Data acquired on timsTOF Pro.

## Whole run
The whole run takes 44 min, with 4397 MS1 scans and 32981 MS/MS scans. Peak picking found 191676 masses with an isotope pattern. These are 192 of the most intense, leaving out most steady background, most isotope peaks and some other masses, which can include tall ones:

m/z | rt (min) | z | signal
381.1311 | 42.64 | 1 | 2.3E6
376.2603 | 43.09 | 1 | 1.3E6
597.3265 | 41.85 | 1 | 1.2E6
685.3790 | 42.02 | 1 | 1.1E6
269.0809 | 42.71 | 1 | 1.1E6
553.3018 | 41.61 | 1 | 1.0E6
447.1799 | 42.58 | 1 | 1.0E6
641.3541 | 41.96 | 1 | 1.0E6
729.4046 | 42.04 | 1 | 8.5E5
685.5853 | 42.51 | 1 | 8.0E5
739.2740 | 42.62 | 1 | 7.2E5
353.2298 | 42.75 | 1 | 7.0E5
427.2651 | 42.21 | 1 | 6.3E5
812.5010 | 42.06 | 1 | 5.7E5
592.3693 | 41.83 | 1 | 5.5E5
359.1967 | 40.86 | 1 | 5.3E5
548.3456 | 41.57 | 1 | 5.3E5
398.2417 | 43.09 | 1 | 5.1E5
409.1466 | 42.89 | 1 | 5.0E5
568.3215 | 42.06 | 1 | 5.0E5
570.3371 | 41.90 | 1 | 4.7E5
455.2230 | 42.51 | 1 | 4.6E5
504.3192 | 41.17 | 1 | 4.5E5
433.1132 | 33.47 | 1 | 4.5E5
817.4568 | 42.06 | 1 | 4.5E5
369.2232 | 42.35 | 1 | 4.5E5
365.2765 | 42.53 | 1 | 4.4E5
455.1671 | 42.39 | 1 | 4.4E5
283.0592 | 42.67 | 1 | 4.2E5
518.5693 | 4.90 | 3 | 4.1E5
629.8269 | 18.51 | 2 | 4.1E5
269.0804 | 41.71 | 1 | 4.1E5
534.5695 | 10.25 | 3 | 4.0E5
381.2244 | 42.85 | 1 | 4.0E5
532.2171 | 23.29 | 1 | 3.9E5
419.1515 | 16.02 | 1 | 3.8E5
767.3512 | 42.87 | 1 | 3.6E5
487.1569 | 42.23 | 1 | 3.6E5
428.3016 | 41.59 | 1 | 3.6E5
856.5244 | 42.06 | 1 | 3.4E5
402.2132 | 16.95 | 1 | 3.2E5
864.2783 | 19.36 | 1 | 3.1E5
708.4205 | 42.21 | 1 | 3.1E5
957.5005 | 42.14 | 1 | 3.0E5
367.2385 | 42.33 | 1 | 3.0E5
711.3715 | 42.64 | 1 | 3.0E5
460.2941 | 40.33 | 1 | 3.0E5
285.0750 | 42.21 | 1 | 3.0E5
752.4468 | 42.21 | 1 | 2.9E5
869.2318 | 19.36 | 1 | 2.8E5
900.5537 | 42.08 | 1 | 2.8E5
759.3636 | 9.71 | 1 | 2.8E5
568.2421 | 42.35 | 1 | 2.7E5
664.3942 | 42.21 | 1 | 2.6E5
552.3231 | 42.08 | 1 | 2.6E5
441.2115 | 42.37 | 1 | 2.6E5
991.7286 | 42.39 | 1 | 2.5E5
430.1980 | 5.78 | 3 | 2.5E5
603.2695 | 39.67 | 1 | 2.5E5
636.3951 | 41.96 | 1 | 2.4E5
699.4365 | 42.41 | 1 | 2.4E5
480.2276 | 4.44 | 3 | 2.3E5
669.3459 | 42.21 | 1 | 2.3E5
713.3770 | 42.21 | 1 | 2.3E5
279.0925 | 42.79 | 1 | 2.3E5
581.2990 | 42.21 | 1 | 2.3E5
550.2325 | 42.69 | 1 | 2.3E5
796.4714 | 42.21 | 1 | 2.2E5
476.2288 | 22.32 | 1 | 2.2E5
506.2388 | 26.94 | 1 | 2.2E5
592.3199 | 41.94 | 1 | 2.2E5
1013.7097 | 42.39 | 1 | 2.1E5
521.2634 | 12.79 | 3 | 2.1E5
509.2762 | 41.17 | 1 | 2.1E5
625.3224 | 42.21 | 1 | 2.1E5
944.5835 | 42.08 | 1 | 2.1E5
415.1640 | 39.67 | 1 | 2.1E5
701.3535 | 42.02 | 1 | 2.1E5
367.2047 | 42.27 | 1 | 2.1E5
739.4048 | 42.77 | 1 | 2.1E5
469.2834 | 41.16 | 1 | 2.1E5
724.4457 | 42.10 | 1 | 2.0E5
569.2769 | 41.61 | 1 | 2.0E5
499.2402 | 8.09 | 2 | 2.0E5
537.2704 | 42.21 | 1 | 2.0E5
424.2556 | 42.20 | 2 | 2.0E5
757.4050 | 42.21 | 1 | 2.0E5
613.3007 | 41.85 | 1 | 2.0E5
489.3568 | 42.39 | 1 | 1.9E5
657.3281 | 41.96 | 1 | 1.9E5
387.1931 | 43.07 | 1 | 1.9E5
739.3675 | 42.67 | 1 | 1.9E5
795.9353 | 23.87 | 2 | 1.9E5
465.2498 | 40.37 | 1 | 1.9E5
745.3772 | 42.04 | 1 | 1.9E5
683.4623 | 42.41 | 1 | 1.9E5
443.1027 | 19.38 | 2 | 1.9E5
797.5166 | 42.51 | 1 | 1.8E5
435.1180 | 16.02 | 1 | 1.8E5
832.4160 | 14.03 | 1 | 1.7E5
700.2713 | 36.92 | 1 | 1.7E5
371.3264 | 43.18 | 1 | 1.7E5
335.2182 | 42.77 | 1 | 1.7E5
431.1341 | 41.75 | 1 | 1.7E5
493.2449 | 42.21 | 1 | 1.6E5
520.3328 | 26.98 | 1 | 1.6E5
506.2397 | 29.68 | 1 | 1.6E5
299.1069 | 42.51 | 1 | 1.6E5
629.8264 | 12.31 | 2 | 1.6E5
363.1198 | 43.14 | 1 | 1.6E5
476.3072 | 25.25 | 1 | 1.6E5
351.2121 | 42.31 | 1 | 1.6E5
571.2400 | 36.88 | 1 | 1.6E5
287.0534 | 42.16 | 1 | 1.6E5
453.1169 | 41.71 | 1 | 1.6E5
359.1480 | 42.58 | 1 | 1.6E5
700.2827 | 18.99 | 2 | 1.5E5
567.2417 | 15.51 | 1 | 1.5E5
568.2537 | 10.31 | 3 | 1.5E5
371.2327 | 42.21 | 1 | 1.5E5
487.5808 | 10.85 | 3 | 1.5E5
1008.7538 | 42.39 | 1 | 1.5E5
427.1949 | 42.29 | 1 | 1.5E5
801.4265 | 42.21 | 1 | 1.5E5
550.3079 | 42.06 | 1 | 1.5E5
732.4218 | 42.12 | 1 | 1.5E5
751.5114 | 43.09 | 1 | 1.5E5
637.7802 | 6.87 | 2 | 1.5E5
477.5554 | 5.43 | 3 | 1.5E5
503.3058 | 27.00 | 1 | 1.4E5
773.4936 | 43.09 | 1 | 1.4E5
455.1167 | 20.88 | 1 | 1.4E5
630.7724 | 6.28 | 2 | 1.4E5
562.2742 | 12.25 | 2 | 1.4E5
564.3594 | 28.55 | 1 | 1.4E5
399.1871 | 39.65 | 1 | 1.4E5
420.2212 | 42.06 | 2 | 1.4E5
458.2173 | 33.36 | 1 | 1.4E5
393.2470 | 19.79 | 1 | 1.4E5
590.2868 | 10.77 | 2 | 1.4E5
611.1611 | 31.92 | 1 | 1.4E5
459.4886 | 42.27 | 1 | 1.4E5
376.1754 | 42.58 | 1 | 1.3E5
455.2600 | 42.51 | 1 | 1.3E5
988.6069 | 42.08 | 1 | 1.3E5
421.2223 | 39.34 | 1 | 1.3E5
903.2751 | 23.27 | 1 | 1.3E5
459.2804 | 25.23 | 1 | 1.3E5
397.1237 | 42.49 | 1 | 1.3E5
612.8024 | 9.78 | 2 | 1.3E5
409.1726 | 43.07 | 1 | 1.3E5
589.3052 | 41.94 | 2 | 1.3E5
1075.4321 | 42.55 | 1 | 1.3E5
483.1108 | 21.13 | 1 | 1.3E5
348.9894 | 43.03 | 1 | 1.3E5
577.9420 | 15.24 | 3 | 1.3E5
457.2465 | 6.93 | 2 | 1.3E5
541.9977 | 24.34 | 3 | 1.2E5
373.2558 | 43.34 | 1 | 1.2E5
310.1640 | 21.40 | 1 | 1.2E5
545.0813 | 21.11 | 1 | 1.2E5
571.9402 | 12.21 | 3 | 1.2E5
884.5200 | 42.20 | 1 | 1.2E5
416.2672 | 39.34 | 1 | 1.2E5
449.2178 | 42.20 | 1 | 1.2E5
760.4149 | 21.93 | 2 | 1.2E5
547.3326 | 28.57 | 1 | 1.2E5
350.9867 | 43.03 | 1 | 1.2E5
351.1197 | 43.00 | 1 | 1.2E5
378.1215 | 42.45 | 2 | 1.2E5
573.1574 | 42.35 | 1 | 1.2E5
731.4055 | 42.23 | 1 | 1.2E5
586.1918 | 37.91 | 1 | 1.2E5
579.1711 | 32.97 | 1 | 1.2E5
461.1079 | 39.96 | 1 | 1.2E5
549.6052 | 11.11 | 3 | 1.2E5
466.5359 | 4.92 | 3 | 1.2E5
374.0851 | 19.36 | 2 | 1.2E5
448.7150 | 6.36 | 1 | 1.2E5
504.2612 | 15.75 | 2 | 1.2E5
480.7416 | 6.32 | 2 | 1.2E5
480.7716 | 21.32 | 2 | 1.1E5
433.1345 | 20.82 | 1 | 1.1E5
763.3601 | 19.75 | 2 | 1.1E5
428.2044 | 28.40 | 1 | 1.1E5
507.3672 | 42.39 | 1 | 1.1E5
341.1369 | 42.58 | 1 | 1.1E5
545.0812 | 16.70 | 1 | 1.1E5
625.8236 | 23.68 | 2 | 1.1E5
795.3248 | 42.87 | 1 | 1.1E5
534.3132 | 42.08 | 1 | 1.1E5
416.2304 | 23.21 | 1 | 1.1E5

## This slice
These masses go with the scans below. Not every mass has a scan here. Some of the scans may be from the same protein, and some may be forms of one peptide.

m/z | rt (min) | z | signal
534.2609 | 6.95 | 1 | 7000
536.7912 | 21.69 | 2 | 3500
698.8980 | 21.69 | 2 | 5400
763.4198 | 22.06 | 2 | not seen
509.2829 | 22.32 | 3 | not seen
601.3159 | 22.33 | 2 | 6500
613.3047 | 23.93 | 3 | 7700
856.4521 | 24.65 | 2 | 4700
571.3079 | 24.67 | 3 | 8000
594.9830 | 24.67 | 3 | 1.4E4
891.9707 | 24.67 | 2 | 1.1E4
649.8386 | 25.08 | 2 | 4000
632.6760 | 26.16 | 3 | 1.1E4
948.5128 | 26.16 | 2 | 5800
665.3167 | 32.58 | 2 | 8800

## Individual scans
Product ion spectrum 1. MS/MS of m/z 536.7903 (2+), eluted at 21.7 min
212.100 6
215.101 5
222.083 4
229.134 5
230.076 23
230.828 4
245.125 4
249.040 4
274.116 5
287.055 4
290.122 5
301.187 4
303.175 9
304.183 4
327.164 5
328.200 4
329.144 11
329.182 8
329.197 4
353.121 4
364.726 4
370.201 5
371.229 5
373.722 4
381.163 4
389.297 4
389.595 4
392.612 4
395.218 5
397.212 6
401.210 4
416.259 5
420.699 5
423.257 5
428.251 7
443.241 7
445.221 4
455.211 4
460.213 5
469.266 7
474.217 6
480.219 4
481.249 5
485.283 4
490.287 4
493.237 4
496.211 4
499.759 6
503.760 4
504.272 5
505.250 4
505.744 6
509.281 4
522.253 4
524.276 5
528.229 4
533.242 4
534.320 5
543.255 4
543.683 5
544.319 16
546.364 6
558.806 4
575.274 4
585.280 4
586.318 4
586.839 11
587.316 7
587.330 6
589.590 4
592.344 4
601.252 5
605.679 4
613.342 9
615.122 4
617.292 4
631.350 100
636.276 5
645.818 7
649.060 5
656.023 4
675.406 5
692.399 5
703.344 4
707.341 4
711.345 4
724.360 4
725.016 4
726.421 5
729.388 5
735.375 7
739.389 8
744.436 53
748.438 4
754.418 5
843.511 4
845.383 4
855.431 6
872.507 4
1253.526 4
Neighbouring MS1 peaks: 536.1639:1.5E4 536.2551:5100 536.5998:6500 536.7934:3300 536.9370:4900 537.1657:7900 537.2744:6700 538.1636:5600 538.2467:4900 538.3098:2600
ID: DNVISQIQR
Confidence in the match: very high, 99%
Protein: Vicilin-like (LOC101515515, A0A1S2XQR4)
Labelled peaks: 230.08 = b2+; 303.18 = y2+; 329.14 = b3+; 329.18 = int(ISQ); 416.26 = y3+; 428.25 = int(VISQ); 544.32 = y4+; 613.34 = y5-H2O+; 631.35 = y5+; 726.42 = y6-H2O+; 744.44 = y6+; 843.51 = y7+

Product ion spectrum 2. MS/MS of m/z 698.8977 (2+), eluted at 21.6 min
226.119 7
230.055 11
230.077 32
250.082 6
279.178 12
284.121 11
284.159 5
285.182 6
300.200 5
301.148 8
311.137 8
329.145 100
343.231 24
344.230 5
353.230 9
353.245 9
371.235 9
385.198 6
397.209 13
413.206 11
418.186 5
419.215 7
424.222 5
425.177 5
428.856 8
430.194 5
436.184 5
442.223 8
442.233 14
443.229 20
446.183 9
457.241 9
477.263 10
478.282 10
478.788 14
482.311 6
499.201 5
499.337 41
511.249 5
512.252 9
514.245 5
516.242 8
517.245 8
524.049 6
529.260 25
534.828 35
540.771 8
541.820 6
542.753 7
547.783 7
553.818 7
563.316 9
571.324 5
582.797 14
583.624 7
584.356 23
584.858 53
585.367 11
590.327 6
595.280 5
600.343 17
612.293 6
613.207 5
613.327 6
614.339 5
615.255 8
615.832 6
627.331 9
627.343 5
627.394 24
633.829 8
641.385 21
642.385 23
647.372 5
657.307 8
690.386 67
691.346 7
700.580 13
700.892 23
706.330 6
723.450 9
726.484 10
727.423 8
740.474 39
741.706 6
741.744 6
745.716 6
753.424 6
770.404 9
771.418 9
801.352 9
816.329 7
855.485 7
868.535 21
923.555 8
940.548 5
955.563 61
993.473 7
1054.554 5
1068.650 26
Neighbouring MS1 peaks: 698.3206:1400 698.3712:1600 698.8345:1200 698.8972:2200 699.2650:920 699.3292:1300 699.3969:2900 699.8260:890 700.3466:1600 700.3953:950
Compared with scan 1, the neutral mass is about 324.21 Da heavier. Shared peaks include scan 1's b2+ and b3+. Moved by the same mass: scan 1's y2+ to 627.39 (y5+ here), y3+ to 740.47 (y6+ here), y4+ to 868.54 (y7+ here), y5+ to 955.56 (y8+ here), y6+ to 1068.65 (y9+ here).
ID: DNVISQIQRPVK
Confidence in the match: very high, 99%
Protein: Vicilin-like (LOC101515515, A0A1S2XQR4)
Labelled peaks: 230.08 = b2+; 301.15 = a3+; 311.14 = b3-H2O+; 329.15 = b3+; 343.23 = y3+; 353.23 = int(RPV); 424.22 = b4-H2O+; 442.23 = b4+; 457.24 = int(SQIQ); 478.28 = y8++; 482.31 = y4-NH3+; 499.34 = y4+; 511.25 = b5-H2O+; 529.26 = b5+; 534.83 = y9++; 584.36 = y10++; 627.39 = y5+; 641.39 = y11++; 657.31 = b6+; 690.39 = parent-NH3++; 723.45 = y6-NH3+; 740.47 = y6+; 770.40 = b7+; 868.54 = y7+; 955.56 = y8+; 1054.55 = b9+; 1068.65 = y9+

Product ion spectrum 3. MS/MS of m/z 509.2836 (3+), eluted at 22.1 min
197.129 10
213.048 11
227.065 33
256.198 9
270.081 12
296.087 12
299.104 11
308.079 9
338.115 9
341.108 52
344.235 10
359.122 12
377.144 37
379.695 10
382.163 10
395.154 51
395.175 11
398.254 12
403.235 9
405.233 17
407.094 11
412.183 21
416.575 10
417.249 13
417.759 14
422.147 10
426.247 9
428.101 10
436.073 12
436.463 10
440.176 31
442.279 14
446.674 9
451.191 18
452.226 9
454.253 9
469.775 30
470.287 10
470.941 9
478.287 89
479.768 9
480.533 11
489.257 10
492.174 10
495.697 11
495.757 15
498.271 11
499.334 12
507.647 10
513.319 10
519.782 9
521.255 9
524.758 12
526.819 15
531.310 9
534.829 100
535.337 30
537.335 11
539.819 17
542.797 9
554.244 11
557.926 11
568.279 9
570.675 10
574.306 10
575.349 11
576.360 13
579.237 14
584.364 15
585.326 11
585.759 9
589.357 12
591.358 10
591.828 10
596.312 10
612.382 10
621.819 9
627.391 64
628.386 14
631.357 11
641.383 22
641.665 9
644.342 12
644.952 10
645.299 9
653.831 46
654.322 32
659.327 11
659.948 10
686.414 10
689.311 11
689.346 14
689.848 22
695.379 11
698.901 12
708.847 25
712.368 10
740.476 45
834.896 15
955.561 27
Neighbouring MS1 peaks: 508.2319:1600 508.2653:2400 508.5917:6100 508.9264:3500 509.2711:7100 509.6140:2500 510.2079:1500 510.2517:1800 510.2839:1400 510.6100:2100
Against scan 2, this peptide measures about 129.05 Da heavier. The peaks in common include that scan's y4+, y5+, y6+, y8+, y8++, y9++, y10++ and y11++. Shifted by that mass: that scan's b2+ to 359.12 (b3+ here).
ID: EDNVISQIQRPVK
Confidence in the match: very high, 99%
Protein: Vicilin-like (LOC101515515, A0A1S2XQR4)
Labelled peaks: 227.07 = b2-H2O+; 341.11 = b3-H2O+; 359.12 = b3+; 440.18 = b4-H2O+; 469.78 = y8-NH3++; 478.29 = y8++; 499.33 = y4+; 534.83 = y9++; 554.24 = b5-NH3+; 584.36 = y10++; 627.39 = y5+; 641.38 = y11++; 698.90 = y12++; 740.48 = y6+; 955.56 = y8+

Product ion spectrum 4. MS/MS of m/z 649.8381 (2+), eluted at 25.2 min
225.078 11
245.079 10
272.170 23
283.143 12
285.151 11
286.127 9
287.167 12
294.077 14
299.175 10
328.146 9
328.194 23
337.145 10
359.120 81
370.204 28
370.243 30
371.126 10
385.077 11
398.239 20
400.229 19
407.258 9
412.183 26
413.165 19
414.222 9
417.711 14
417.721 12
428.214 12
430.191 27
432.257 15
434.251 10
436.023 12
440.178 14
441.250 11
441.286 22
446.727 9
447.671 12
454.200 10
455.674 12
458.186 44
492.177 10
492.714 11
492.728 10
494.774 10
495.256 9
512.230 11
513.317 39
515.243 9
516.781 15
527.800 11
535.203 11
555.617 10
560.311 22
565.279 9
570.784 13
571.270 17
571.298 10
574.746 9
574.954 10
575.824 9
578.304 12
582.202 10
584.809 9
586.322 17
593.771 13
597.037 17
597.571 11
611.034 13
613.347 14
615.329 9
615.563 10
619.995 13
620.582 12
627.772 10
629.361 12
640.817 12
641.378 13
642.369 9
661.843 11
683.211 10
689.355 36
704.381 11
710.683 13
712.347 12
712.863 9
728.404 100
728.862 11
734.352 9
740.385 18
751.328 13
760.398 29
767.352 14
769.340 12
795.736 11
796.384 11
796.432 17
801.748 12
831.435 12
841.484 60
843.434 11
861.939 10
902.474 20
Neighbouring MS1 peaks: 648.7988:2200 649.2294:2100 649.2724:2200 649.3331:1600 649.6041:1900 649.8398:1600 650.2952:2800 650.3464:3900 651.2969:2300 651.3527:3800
Against scan 3, the neutral mass is about 227.17 Da lighter. The peaks in common include scan 3's b3+. Moved by the same mass, divided by the ion's charge: that scan's y4+ to 272.17 (y2+ here), y5+ to 400.23 (y3+ here), y6+ to 513.32 (y4+ here), y8+ to 728.40 (y6+ here), y11++ to 527.80 (y9++ here).
ID: EDNVISQIQRP
Confidence in the match: very high, 99%
Protein: Vicilin-like (LOC101515515, A0A1S2XQR4)
Labelled peaks: 245.08 = b2+; 272.17 = y2+; 359.12 = b3+; 370.20 = int(QIQ); 400.23 = y3+; 430.19 = a4+; 440.18 = b4-H2O+; 458.19 = b4+; 513.32 = y4+; 527.80 = y9++; 571.27 = b5+; 641.38 = y5+; 728.40 = y6+; 769.34 = b7-NH3+; 841.48 = y7+

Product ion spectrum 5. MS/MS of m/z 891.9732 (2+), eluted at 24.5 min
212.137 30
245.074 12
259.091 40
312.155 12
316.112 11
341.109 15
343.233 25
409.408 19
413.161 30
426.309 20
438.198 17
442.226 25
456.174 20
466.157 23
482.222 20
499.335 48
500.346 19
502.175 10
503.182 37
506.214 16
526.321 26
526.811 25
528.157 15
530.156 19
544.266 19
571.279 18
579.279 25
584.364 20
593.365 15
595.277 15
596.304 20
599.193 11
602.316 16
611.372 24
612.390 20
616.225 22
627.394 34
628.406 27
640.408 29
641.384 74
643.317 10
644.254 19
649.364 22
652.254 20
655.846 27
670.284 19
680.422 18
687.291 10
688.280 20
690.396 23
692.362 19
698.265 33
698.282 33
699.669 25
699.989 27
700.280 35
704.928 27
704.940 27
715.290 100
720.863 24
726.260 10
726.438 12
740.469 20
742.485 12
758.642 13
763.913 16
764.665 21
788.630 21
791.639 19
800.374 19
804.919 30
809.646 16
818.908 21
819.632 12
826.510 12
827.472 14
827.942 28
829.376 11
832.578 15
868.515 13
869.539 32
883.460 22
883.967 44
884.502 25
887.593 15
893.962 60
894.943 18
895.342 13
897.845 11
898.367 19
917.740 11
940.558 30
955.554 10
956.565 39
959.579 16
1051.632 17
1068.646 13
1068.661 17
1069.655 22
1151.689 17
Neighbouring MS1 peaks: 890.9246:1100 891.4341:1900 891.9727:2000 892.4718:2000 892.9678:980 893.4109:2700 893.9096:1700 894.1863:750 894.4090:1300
Against scan 3, the neutral mass is about 257.10 Da heavier. Recurring here: that scan's y4+, y5+, y6+, y8+, y10++ and y11++. Shifted by that mass: scan 3's b3+ to 616.23 (b6+ here).
ID: AGEEDNVISQIQRPVK
Confidence in the match: very high, 99%
Protein: Vicilin-like (LOC101515515, A0A1S2XQR4)
Labelled peaks: 316.11 = int(GEE); 343.23 = y3+; 442.23 = int(DNVI); 499.34 = y4+; 502.18 = b5+; 526.32 = y9-NH3++; 584.36 = y10++; 599.19 = b6-NH3+; 616.23 = b6+; 627.39 = y5+; 641.38 = y11++; 687.29 = a7+; 690.40 = y12-NH3++; 698.27 = b7-NH3+; 715.29 = b7+; 720.86 = b13++; 740.47 = y6+; 818.91 = b15++; 827.94 = y14++; 883.46 = parent-NH3++; 883.97 = parent-NH3++ 13C; 898.37 = b9-NH3+; 955.55 = y8+; 1051.63 = y9-NH3+; 1068.65 = y9+

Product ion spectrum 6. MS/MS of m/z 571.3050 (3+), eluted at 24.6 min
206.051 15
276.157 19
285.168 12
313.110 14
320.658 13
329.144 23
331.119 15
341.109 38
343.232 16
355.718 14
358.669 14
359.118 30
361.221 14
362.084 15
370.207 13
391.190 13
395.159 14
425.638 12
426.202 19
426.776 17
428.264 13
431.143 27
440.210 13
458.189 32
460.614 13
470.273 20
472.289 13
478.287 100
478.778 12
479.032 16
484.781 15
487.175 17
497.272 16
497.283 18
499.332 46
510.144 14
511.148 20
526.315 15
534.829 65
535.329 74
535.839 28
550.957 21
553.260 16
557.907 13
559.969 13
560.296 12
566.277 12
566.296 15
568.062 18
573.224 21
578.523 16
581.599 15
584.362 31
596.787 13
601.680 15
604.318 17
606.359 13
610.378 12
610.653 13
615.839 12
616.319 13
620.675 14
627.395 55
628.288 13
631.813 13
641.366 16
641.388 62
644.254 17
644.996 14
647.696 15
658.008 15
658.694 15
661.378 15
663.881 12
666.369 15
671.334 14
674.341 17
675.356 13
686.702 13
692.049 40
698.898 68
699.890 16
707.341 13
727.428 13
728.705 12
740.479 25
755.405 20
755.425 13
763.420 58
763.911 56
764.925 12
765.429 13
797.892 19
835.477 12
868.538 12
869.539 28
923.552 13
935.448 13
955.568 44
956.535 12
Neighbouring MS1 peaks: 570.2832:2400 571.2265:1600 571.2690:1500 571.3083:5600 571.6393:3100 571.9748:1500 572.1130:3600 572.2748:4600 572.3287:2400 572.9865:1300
Against scan 5, this peptide measures about 71.04 Da lighter. The two peak together, so the shorter may have broken off the longer in the ion source. Recurring here: scan 5's y3+, y4+, y5+, y6+, y8+, y10++ and y11++. Moved by the same mass: that scan's b5+ to 431.14 (b4+ here), b7+ to 644.25 (b6+ here).
ID: GEEDNVISQIQRPVK
Confidence in the match: very high, 99%
Protein: Vicilin-like (LOC101515515, A0A1S2XQR4)
Labelled peaks: 329.14 = int(DNV); 341.11 = int(EDN-H2O); 343.23 = y3+; 359.12 = int(EDN); 370.21 = int(QIQ); 431.14 = b4+; 458.19 = int(EDNV); 478.29 = y8++; 499.33 = y4+; 526.32 = y9-NH3++; 534.83 = y9++; 535.33 = y9++ 13C; 584.36 = y10++; 627.40 = y5+; 641.39 = y11++; 644.25 = b6+; 698.90 = y12++; 740.48 = y6+; 763.42 = y13++; 868.54 = y7+; 955.57 = y8+

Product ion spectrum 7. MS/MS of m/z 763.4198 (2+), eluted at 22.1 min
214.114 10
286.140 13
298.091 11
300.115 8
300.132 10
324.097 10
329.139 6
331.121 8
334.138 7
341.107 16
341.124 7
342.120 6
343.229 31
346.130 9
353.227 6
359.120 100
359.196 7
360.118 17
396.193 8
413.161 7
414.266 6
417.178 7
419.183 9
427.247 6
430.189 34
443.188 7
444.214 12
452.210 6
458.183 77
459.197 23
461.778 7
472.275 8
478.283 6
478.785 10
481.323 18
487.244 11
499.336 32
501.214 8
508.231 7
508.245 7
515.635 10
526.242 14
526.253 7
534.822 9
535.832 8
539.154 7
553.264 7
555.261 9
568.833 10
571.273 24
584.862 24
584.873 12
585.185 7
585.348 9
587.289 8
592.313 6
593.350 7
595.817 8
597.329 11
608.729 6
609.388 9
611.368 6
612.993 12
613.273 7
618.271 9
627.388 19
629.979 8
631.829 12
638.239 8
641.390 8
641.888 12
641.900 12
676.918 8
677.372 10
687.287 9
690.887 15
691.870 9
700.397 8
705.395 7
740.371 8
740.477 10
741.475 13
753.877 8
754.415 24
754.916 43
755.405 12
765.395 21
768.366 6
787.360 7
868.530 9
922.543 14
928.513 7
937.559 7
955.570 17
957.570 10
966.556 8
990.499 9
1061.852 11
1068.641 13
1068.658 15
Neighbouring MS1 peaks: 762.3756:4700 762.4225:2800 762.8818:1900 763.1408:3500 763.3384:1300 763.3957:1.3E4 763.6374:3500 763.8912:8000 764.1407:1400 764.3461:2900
The same neutral mass as scan 3, at another charge and at about the same time. The peaks in common include scan 3's b3+, y4+, y5+, y6+, y8+, y8++, y9++ and y11++.
ID: EDNVISQIQRPVK
Confidence in the match: very high, 99%
Protein: Vicilin-like (LOC101515515, A0A1S2XQR4)
Labelled peaks: 331.12 = a3+; 341.11 = b3-H2O+; 343.23 = y3+; 353.23 = int(RPV); 359.12 = b3+; 458.18 = b4+; 478.28 = y8++; 481.32 = y4-H2O+; 499.34 = y4+; 534.82 = y9++; 553.26 = b5-H2O+; 571.27 = b5+; 592.31 = b10++; 627.39 = y5+; 631.83 = b11-H2O++; 641.39 = y11++; 641.89 = y11++ 13C; 740.48 = y6+; 754.42 = parent-H2O++; 754.92 = parent-NH3++; 768.37 = b7-H2O+; 868.53 = y7+; 937.56 = y8-H2O+; 955.57 = y8+; 1068.66 = y9+

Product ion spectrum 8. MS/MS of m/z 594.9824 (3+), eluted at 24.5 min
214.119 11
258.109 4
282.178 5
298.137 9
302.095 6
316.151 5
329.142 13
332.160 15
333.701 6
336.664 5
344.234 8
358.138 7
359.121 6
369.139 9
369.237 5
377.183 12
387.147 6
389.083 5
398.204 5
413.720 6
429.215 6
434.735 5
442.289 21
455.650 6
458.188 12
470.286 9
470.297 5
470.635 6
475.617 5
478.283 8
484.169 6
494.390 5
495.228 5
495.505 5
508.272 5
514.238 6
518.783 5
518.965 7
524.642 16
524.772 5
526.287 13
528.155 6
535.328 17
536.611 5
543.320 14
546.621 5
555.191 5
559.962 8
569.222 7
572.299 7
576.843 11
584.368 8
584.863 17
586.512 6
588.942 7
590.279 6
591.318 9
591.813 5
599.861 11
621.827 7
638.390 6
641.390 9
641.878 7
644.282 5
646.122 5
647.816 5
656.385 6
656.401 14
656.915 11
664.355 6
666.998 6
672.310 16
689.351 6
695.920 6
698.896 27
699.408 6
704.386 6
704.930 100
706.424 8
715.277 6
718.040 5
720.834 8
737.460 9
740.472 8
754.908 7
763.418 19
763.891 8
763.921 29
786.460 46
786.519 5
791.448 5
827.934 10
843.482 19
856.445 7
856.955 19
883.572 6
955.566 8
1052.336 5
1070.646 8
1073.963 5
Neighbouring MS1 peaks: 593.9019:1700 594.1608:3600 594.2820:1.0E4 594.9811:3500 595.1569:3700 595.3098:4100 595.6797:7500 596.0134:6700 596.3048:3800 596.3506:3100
Same neutral mass as scan 5, in a different charge state and at about the same time. Shared peaks include scan 5's b7+, y6+, y8+, y10++, y11++ and y14++.
ID: AGEEDNVISQIQRPVK
Confidence in the match: high, 90%
Protein: Vicilin-like (LOC101515515, A0A1S2XQR4)
Labelled peaks: 258.11 = b3+; 369.14 = b4-H2O+; 387.15 = b4+; 478.28 = y8++; 484.17 = b5-H2O+; 584.37 = y10++; 641.39 = y11++; 698.90 = y12++; 715.28 = b7+; 740.47 = y6+; 754.91 = y13-NH3++; 763.42 = y13++; 763.92 = y13++ 13C; 827.93 = y14++; 856.45 = y15++; 955.57 = y8+

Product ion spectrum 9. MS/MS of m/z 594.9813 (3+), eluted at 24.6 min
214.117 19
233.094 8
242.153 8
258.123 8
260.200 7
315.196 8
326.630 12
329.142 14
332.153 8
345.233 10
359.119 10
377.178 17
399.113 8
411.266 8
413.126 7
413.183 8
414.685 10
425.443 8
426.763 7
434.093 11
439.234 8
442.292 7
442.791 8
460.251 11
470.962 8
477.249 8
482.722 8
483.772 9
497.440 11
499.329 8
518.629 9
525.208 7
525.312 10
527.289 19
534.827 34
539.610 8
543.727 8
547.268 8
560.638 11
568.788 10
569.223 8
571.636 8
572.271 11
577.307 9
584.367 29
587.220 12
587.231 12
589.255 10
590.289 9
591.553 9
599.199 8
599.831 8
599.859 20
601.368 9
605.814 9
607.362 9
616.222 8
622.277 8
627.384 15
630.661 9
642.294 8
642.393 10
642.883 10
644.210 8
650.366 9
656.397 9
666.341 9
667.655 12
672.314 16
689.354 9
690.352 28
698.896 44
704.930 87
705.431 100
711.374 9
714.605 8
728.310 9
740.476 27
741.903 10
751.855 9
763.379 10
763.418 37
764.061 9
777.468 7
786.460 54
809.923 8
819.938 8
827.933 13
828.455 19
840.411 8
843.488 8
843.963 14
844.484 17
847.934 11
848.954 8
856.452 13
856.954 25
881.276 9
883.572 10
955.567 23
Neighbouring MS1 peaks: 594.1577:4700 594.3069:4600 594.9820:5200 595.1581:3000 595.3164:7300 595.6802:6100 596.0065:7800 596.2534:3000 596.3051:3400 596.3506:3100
The same precursor as scan 8 and at about the same time. Shared peaks include scan 8's y6+, y8+, y10++, y12++, y13++, y14++ and y15++.
ID: AGEEDNVISQIQRPVK
Confidence in the match: very high, 99%
Protein: Vicilin-like (LOC101515515, A0A1S2XQR4)
Labelled peaks: 329.14 = int(DNV); 359.12 = int(EDN); 499.33 = y4+; 534.83 = y9++; 584.37 = y10++; 599.20 = b6-NH3+; 616.22 = b6+; 627.38 = y5+; 698.90 = y12++; 740.48 = y6+; 763.42 = y13++; 809.92 = b15-H2O++; 827.93 = y14++; 847.93 = y15-NH3++; 856.45 = y15++; 856.95 = y15++ 13C; 955.57 = y8+

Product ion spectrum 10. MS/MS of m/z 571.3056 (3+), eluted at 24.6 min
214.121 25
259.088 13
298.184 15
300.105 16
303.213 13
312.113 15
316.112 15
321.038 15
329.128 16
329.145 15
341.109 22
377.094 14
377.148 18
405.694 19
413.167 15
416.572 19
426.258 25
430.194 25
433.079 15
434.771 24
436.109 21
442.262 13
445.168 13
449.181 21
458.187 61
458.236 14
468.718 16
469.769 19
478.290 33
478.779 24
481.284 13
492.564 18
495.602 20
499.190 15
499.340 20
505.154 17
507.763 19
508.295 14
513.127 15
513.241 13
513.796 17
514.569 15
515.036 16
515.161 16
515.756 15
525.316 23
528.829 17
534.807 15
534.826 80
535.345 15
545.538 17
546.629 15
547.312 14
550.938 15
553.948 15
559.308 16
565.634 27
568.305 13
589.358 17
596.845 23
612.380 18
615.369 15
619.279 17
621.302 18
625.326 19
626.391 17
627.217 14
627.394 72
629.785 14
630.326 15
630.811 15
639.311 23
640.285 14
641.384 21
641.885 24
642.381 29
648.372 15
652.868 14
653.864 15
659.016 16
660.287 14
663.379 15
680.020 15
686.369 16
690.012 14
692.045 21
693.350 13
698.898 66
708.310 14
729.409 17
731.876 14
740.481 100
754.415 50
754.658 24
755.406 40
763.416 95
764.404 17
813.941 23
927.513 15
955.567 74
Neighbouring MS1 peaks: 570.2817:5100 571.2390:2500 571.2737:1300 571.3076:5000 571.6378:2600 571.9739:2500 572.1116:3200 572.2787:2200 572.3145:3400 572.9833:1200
Same precursor as scan 6 and at about the same time. The peaks in common include that scan's y5+, y6+, y8+, y8++, y9++, y11++, y12++ and y13++.
ID: GEEDNVISQIQRPVK
Confidence in the match: very high, 99%
Protein: Vicilin-like (LOC101515515, A0A1S2XQR4)
Labelled peaks: 316.11 = b3+; 329.15 = int(DNV); 426.26 = y7-NH3++; 434.77 = y7++; 442.26 = int(ISQI); 458.19 = int(EDNV); 469.77 = y8-NH3++; 478.29 = y8++; 499.34 = y4+; 534.83 = y9++; 565.63 = parent-NH3+++; 627.22 = b6-NH3+; 627.39 = y5+; 641.38 = y11++; 641.89 = y11++ 13C; 642.38 = y11++ 13C2; 698.90 = y12++; 740.48 = y6+; 754.42 = y13-H2O++; 763.42 = y13++; 955.57 = y8+

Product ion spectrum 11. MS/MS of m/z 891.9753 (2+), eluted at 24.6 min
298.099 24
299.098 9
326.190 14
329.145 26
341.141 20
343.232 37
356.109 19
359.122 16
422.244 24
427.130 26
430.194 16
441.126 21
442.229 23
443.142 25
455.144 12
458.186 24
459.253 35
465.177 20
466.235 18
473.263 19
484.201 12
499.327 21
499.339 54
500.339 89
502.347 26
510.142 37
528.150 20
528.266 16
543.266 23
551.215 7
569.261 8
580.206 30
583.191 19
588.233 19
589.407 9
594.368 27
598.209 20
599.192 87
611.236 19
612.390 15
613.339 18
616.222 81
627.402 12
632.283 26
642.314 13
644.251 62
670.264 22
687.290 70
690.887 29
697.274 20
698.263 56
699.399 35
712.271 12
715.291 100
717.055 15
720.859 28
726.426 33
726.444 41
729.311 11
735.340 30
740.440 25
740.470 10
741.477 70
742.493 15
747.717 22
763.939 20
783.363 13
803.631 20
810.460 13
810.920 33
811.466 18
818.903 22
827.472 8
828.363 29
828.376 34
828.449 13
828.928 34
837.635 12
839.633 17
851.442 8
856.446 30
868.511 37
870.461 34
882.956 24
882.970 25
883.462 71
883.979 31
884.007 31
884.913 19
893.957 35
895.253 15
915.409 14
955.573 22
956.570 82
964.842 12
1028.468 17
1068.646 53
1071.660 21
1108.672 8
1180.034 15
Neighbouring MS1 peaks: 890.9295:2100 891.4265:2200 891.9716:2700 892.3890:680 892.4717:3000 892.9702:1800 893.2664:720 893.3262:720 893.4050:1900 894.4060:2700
Same precursor as scan 5 and at about the same time. Recurring here: scan 5's b13++, b15++, y3+, y4+, y5+, y6+, y8+ and y9+.
ID: AGEEDNVISQIQRPVK
Confidence in the match: very high, 99%
Protein: Vicilin-like (LOC101515515, A0A1S2XQR4)
Labelled peaks: 329.15 = int(DNV); 343.23 = y3+; 359.12 = int(EDN); 442.23 = int(DNVI); 458.19 = int(EDNV); 499.34 = y4+; 598.21 = b6-H2O+; 599.19 = b6-NH3+; 616.22 = b6+; 627.40 = y5+; 697.27 = b7-H2O+; 698.26 = b7-NH3+; 715.29 = b7+; 720.86 = b13++; 740.47 = y6+; 818.90 = b15++; 828.38 = b8+; 856.45 = y15++; 882.97 = parent-H2O++; 883.46 = parent-NH3++; 915.41 = b9+; 955.57 = y8+; 1068.65 = y9+

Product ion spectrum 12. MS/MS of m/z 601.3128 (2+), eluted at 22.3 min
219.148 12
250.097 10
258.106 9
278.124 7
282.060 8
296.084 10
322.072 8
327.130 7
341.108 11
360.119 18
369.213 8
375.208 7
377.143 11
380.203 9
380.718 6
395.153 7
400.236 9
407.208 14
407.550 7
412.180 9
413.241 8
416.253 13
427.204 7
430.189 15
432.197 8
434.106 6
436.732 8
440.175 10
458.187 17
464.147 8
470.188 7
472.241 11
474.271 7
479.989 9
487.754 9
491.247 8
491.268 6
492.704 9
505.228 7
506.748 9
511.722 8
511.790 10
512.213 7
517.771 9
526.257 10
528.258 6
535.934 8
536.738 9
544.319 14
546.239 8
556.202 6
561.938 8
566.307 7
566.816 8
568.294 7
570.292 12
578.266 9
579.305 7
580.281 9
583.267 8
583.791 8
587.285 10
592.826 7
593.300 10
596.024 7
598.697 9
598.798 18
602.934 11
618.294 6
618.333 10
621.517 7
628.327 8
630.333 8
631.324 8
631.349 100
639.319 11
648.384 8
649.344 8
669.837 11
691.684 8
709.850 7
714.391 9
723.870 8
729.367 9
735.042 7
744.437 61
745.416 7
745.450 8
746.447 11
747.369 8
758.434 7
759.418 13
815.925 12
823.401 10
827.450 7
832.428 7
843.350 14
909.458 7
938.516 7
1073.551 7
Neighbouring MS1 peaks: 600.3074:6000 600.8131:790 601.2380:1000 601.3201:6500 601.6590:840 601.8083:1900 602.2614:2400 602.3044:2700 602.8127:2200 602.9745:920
Compared with scan 4, this peptide measures about 97.05 Da lighter. Shared peaks include scan 4's b4+. Moved by the same mass: that scan's y5+ to 544.32 (y4+ here), y6+ to 631.35 (y5+ here), y7+ to 744.44 (y6+ here).
ID: EDNVISQIQR
Confidence in the match: high, 90%
Protein: Vicilin-like (LOC101515515, A0A1S2XQR4)
Labelled peaks: 341.11 = b3-H2O+; 440.18 = b4-H2O+; 458.19 = b4+; 544.32 = y4+; 631.35 = y5+; 744.44 = y6+

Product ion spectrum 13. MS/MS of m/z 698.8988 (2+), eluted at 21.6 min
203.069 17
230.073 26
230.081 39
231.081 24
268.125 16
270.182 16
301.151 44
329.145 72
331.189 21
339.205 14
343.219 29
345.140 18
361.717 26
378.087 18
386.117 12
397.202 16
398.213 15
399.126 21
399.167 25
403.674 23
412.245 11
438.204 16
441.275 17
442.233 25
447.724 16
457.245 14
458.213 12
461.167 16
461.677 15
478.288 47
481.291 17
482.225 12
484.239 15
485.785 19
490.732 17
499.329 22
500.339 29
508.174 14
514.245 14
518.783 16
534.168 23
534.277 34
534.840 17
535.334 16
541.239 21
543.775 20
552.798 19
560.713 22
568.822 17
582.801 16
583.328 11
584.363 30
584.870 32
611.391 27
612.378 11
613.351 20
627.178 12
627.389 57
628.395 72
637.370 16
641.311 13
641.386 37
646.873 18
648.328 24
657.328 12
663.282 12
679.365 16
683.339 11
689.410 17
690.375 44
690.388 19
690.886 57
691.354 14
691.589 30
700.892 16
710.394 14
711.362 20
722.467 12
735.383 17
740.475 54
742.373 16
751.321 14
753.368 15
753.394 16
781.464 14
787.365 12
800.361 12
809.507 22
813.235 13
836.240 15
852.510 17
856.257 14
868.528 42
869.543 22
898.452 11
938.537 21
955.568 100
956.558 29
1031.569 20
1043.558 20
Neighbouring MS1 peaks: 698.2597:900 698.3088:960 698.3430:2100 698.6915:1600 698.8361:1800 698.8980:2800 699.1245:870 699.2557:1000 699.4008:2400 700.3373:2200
Same precursor as scan 2 and at about the same time. Shared peaks include that scan's y5+, y6+, y7+, y8+, y8++, y9++, y10++ and y11++.
ID: DNVISQIQRPVK
Confidence in the match: very high, 99%
Protein: Vicilin-like (LOC101515515, A0A1S2XQR4)
Labelled peaks: 230.08 = b2+; 301.15 = a3+; 329.15 = b3+; 442.23 = b4+; 478.29 = y8++; 481.29 = int(QRPV); 499.33 = y4+; 518.78 = b9-H2O++; 534.84 = y9++; 584.36 = y10++; 584.87 = y10++ 13C; 627.39 = y5+; 641.39 = y11++; 657.33 = b6+; 690.39 = parent-NH3++; 740.48 = y6+; 753.37 = b7-NH3+; 868.53 = y7+; 898.45 = b8+; 938.54 = y8-NH3+; 955.57 = y8+

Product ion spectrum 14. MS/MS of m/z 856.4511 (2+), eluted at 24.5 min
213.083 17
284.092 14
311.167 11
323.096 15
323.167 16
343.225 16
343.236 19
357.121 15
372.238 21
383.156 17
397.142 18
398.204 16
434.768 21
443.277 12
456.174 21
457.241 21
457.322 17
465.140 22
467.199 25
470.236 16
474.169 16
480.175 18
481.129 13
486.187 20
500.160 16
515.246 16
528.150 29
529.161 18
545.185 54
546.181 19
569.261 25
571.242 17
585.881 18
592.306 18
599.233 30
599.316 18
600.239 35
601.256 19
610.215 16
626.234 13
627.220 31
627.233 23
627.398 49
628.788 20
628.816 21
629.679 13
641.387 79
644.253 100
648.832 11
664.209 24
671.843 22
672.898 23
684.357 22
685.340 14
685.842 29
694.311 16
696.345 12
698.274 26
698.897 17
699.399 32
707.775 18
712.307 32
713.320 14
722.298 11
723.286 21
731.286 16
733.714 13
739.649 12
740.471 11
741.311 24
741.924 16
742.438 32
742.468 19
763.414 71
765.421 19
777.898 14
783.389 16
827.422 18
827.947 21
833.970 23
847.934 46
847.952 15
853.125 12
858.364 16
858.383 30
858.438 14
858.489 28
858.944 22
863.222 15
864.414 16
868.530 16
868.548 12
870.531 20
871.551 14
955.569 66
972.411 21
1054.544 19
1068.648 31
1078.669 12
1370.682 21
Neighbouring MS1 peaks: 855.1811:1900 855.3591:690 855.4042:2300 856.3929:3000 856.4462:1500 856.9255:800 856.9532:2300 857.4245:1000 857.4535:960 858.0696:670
Same neutral mass as scan 6, at another charge and at about the same time. Shared peaks include scan 6's y3+, y5+, y6+, y7+, y8+, y11++, y12++ and y13++.
ID: GEEDNVISQIQRPVK
Confidence in the match: very high, 99%
Protein: Vicilin-like (LOC101515515, A0A1S2XQR4)
Labelled peaks: 343.24 = y3+; 434.77 = y7++; 457.24 = int(SQIQ); 528.15 = b5-NH3+; 545.19 = b5+; 626.23 = b6-H2O+; 627.22 = b6-NH3+; 627.40 = y5+; 641.39 = y11++; 644.25 = b6+; 685.34 = b12++; 698.90 = y12++; 740.47 = y6+; 763.41 = y13++; 783.39 = b14++; 827.95 = y14++; 847.93 = parent-NH3++; 868.53 = y7+; 955.57 = y8+; 972.41 = b9+; 1068.65 = y9+

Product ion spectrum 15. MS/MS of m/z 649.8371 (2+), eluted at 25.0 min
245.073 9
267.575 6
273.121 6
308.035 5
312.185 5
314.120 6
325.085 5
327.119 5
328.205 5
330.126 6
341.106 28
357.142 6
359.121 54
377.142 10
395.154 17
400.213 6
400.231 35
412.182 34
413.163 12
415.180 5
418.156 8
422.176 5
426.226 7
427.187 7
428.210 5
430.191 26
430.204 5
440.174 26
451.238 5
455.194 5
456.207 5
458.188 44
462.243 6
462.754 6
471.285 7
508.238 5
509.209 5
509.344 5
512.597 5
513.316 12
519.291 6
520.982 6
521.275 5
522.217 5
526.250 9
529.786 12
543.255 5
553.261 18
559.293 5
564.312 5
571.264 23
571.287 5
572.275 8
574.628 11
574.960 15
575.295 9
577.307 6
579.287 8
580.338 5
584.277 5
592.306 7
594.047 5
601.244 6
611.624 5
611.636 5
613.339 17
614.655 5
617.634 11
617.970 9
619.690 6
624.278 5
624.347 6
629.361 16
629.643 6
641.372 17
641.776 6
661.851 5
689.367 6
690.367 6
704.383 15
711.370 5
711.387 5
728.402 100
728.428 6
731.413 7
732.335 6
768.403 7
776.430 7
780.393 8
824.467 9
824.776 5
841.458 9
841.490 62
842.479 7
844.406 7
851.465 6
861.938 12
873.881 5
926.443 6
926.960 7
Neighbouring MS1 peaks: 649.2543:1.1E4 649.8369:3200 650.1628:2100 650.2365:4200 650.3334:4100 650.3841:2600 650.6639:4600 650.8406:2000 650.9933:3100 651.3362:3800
The same precursor as scan 4 and at about the same time. Shared peaks include that scan's b3+, b4+, b5+, y3+, y4+, y5+, y6+ and y7+.
ID: EDNVISQIQRP
Confidence in the match: very high, 99%
Protein: Vicilin-like (LOC101515515, A0A1S2XQR4)
Labelled peaks: 245.07 = b2+; 341.11 = b3-H2O+; 359.12 = b3+; 400.23 = y3+; 430.19 = a4+; 440.17 = b4-H2O+; 458.19 = b4+; 513.32 = y4+; 519.29 = y9-NH3++; 553.26 = b5-H2O+; 571.26 = b5+; 592.31 = b10++; 624.35 = y5-NH3+; 641.37 = y5+; 711.37 = y6-NH3+; 728.40 = y6+; 824.47 = y7-NH3+; 841.49 = y7+

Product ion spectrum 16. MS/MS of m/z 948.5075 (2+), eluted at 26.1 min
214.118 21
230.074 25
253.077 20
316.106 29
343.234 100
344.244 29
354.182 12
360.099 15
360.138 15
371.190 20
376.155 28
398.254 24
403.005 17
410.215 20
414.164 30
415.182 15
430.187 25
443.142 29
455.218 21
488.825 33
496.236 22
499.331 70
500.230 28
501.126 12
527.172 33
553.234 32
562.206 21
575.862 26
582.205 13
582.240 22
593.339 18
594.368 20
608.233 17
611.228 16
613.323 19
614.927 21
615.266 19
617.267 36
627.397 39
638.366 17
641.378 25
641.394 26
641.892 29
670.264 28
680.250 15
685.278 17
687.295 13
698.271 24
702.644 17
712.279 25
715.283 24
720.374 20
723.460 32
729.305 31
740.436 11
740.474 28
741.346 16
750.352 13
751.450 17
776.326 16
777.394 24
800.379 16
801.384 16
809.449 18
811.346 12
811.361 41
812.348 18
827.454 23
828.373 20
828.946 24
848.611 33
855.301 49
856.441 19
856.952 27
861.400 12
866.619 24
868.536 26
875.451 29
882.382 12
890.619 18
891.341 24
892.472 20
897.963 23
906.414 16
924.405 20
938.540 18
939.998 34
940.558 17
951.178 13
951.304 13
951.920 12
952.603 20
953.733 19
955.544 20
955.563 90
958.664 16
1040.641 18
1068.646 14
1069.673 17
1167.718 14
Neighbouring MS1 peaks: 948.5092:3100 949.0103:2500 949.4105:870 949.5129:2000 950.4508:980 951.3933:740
Against scan 11, this peptide measures about 113.06 Da heavier. Shared peaks include scan 11's y3+, y4+, y5+, y6+, y8+, y9+ and y15++. Shifted by that mass, divided by the ion's charge: that scan's b7+ to 828.37 (b8+ here), b13++ to 777.39 (b14++ here), b15++ to 875.45 (b16++ here).
ID: LAGEEDNVISQIQRPVK
Confidence in the match: very high, 99%
Protein: Vicilin-like (LOC101515515, A0A1S2XQR4)
Labelled peaks: 343.23 = y3+; 371.19 = b4+; 499.33 = y4+; 500.23 = b5+; 575.86 = y10-NH3++; 615.27 = b6+; 627.40 = y5+; 641.38 = y11++; 712.28 = b7-NH3+; 723.46 = y6-NH3+; 729.31 = b7+; 740.47 = y6+; 777.39 = b14++; 800.38 = a8+; 801.38 = a8+ 13C; 811.35 = b8-NH3+; 828.37 = b8+; 856.44 = y15++; 868.54 = y7+; 875.45 = b16++; 938.54 = y8-NH3+; 940.00 = parent-NH3++; 955.56 = y8+; 1068.65 = y9+; 1167.72 = y10+

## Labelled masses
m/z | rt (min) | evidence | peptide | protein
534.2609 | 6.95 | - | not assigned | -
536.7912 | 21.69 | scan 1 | DNVISQIQR | Vicilin-like (A0A1S2XQR4)
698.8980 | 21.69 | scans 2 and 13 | DNVISQIQRPVK | Vicilin-like (A0A1S2XQR4)
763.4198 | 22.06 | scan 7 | EDNVISQIQRPVK | Vicilin-like (A0A1S2XQR4)
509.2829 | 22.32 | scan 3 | EDNVISQIQRPVK | Vicilin-like (A0A1S2XQR4)
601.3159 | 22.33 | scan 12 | EDNVISQIQR | Vicilin-like (A0A1S2XQR4)
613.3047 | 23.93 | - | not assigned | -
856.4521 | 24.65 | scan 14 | GEEDNVISQIQRPVK | Vicilin-like (A0A1S2XQR4)
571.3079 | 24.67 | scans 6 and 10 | GEEDNVISQIQRPVK | Vicilin-like (A0A1S2XQR4)
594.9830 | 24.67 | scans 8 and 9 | AGEEDNVISQIQRPVK | Vicilin-like (A0A1S2XQR4)
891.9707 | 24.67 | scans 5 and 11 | AGEEDNVISQIQRPVK | Vicilin-like (A0A1S2XQR4)
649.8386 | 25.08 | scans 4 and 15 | EDNVISQIQRP | Vicilin-like (A0A1S2XQR4)
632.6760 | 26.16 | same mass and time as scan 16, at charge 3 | LAGEEDNVISQIQRPVK | Vicilin-like (A0A1S2XQR4)
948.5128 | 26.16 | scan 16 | LAGEEDNVISQIQRPVK | Vicilin-like (A0A1S2XQR4)
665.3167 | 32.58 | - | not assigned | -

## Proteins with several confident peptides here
- Scans 1, 2, 3, 4, 5, 6, 7, 8, 9, 10, 11, 12, 13, 14, 15 and 16: 8 peptides of Vicilin-like (LOC101515515, A0A1S2XQR4). These scans cover residues 390-406 of its 455 residues.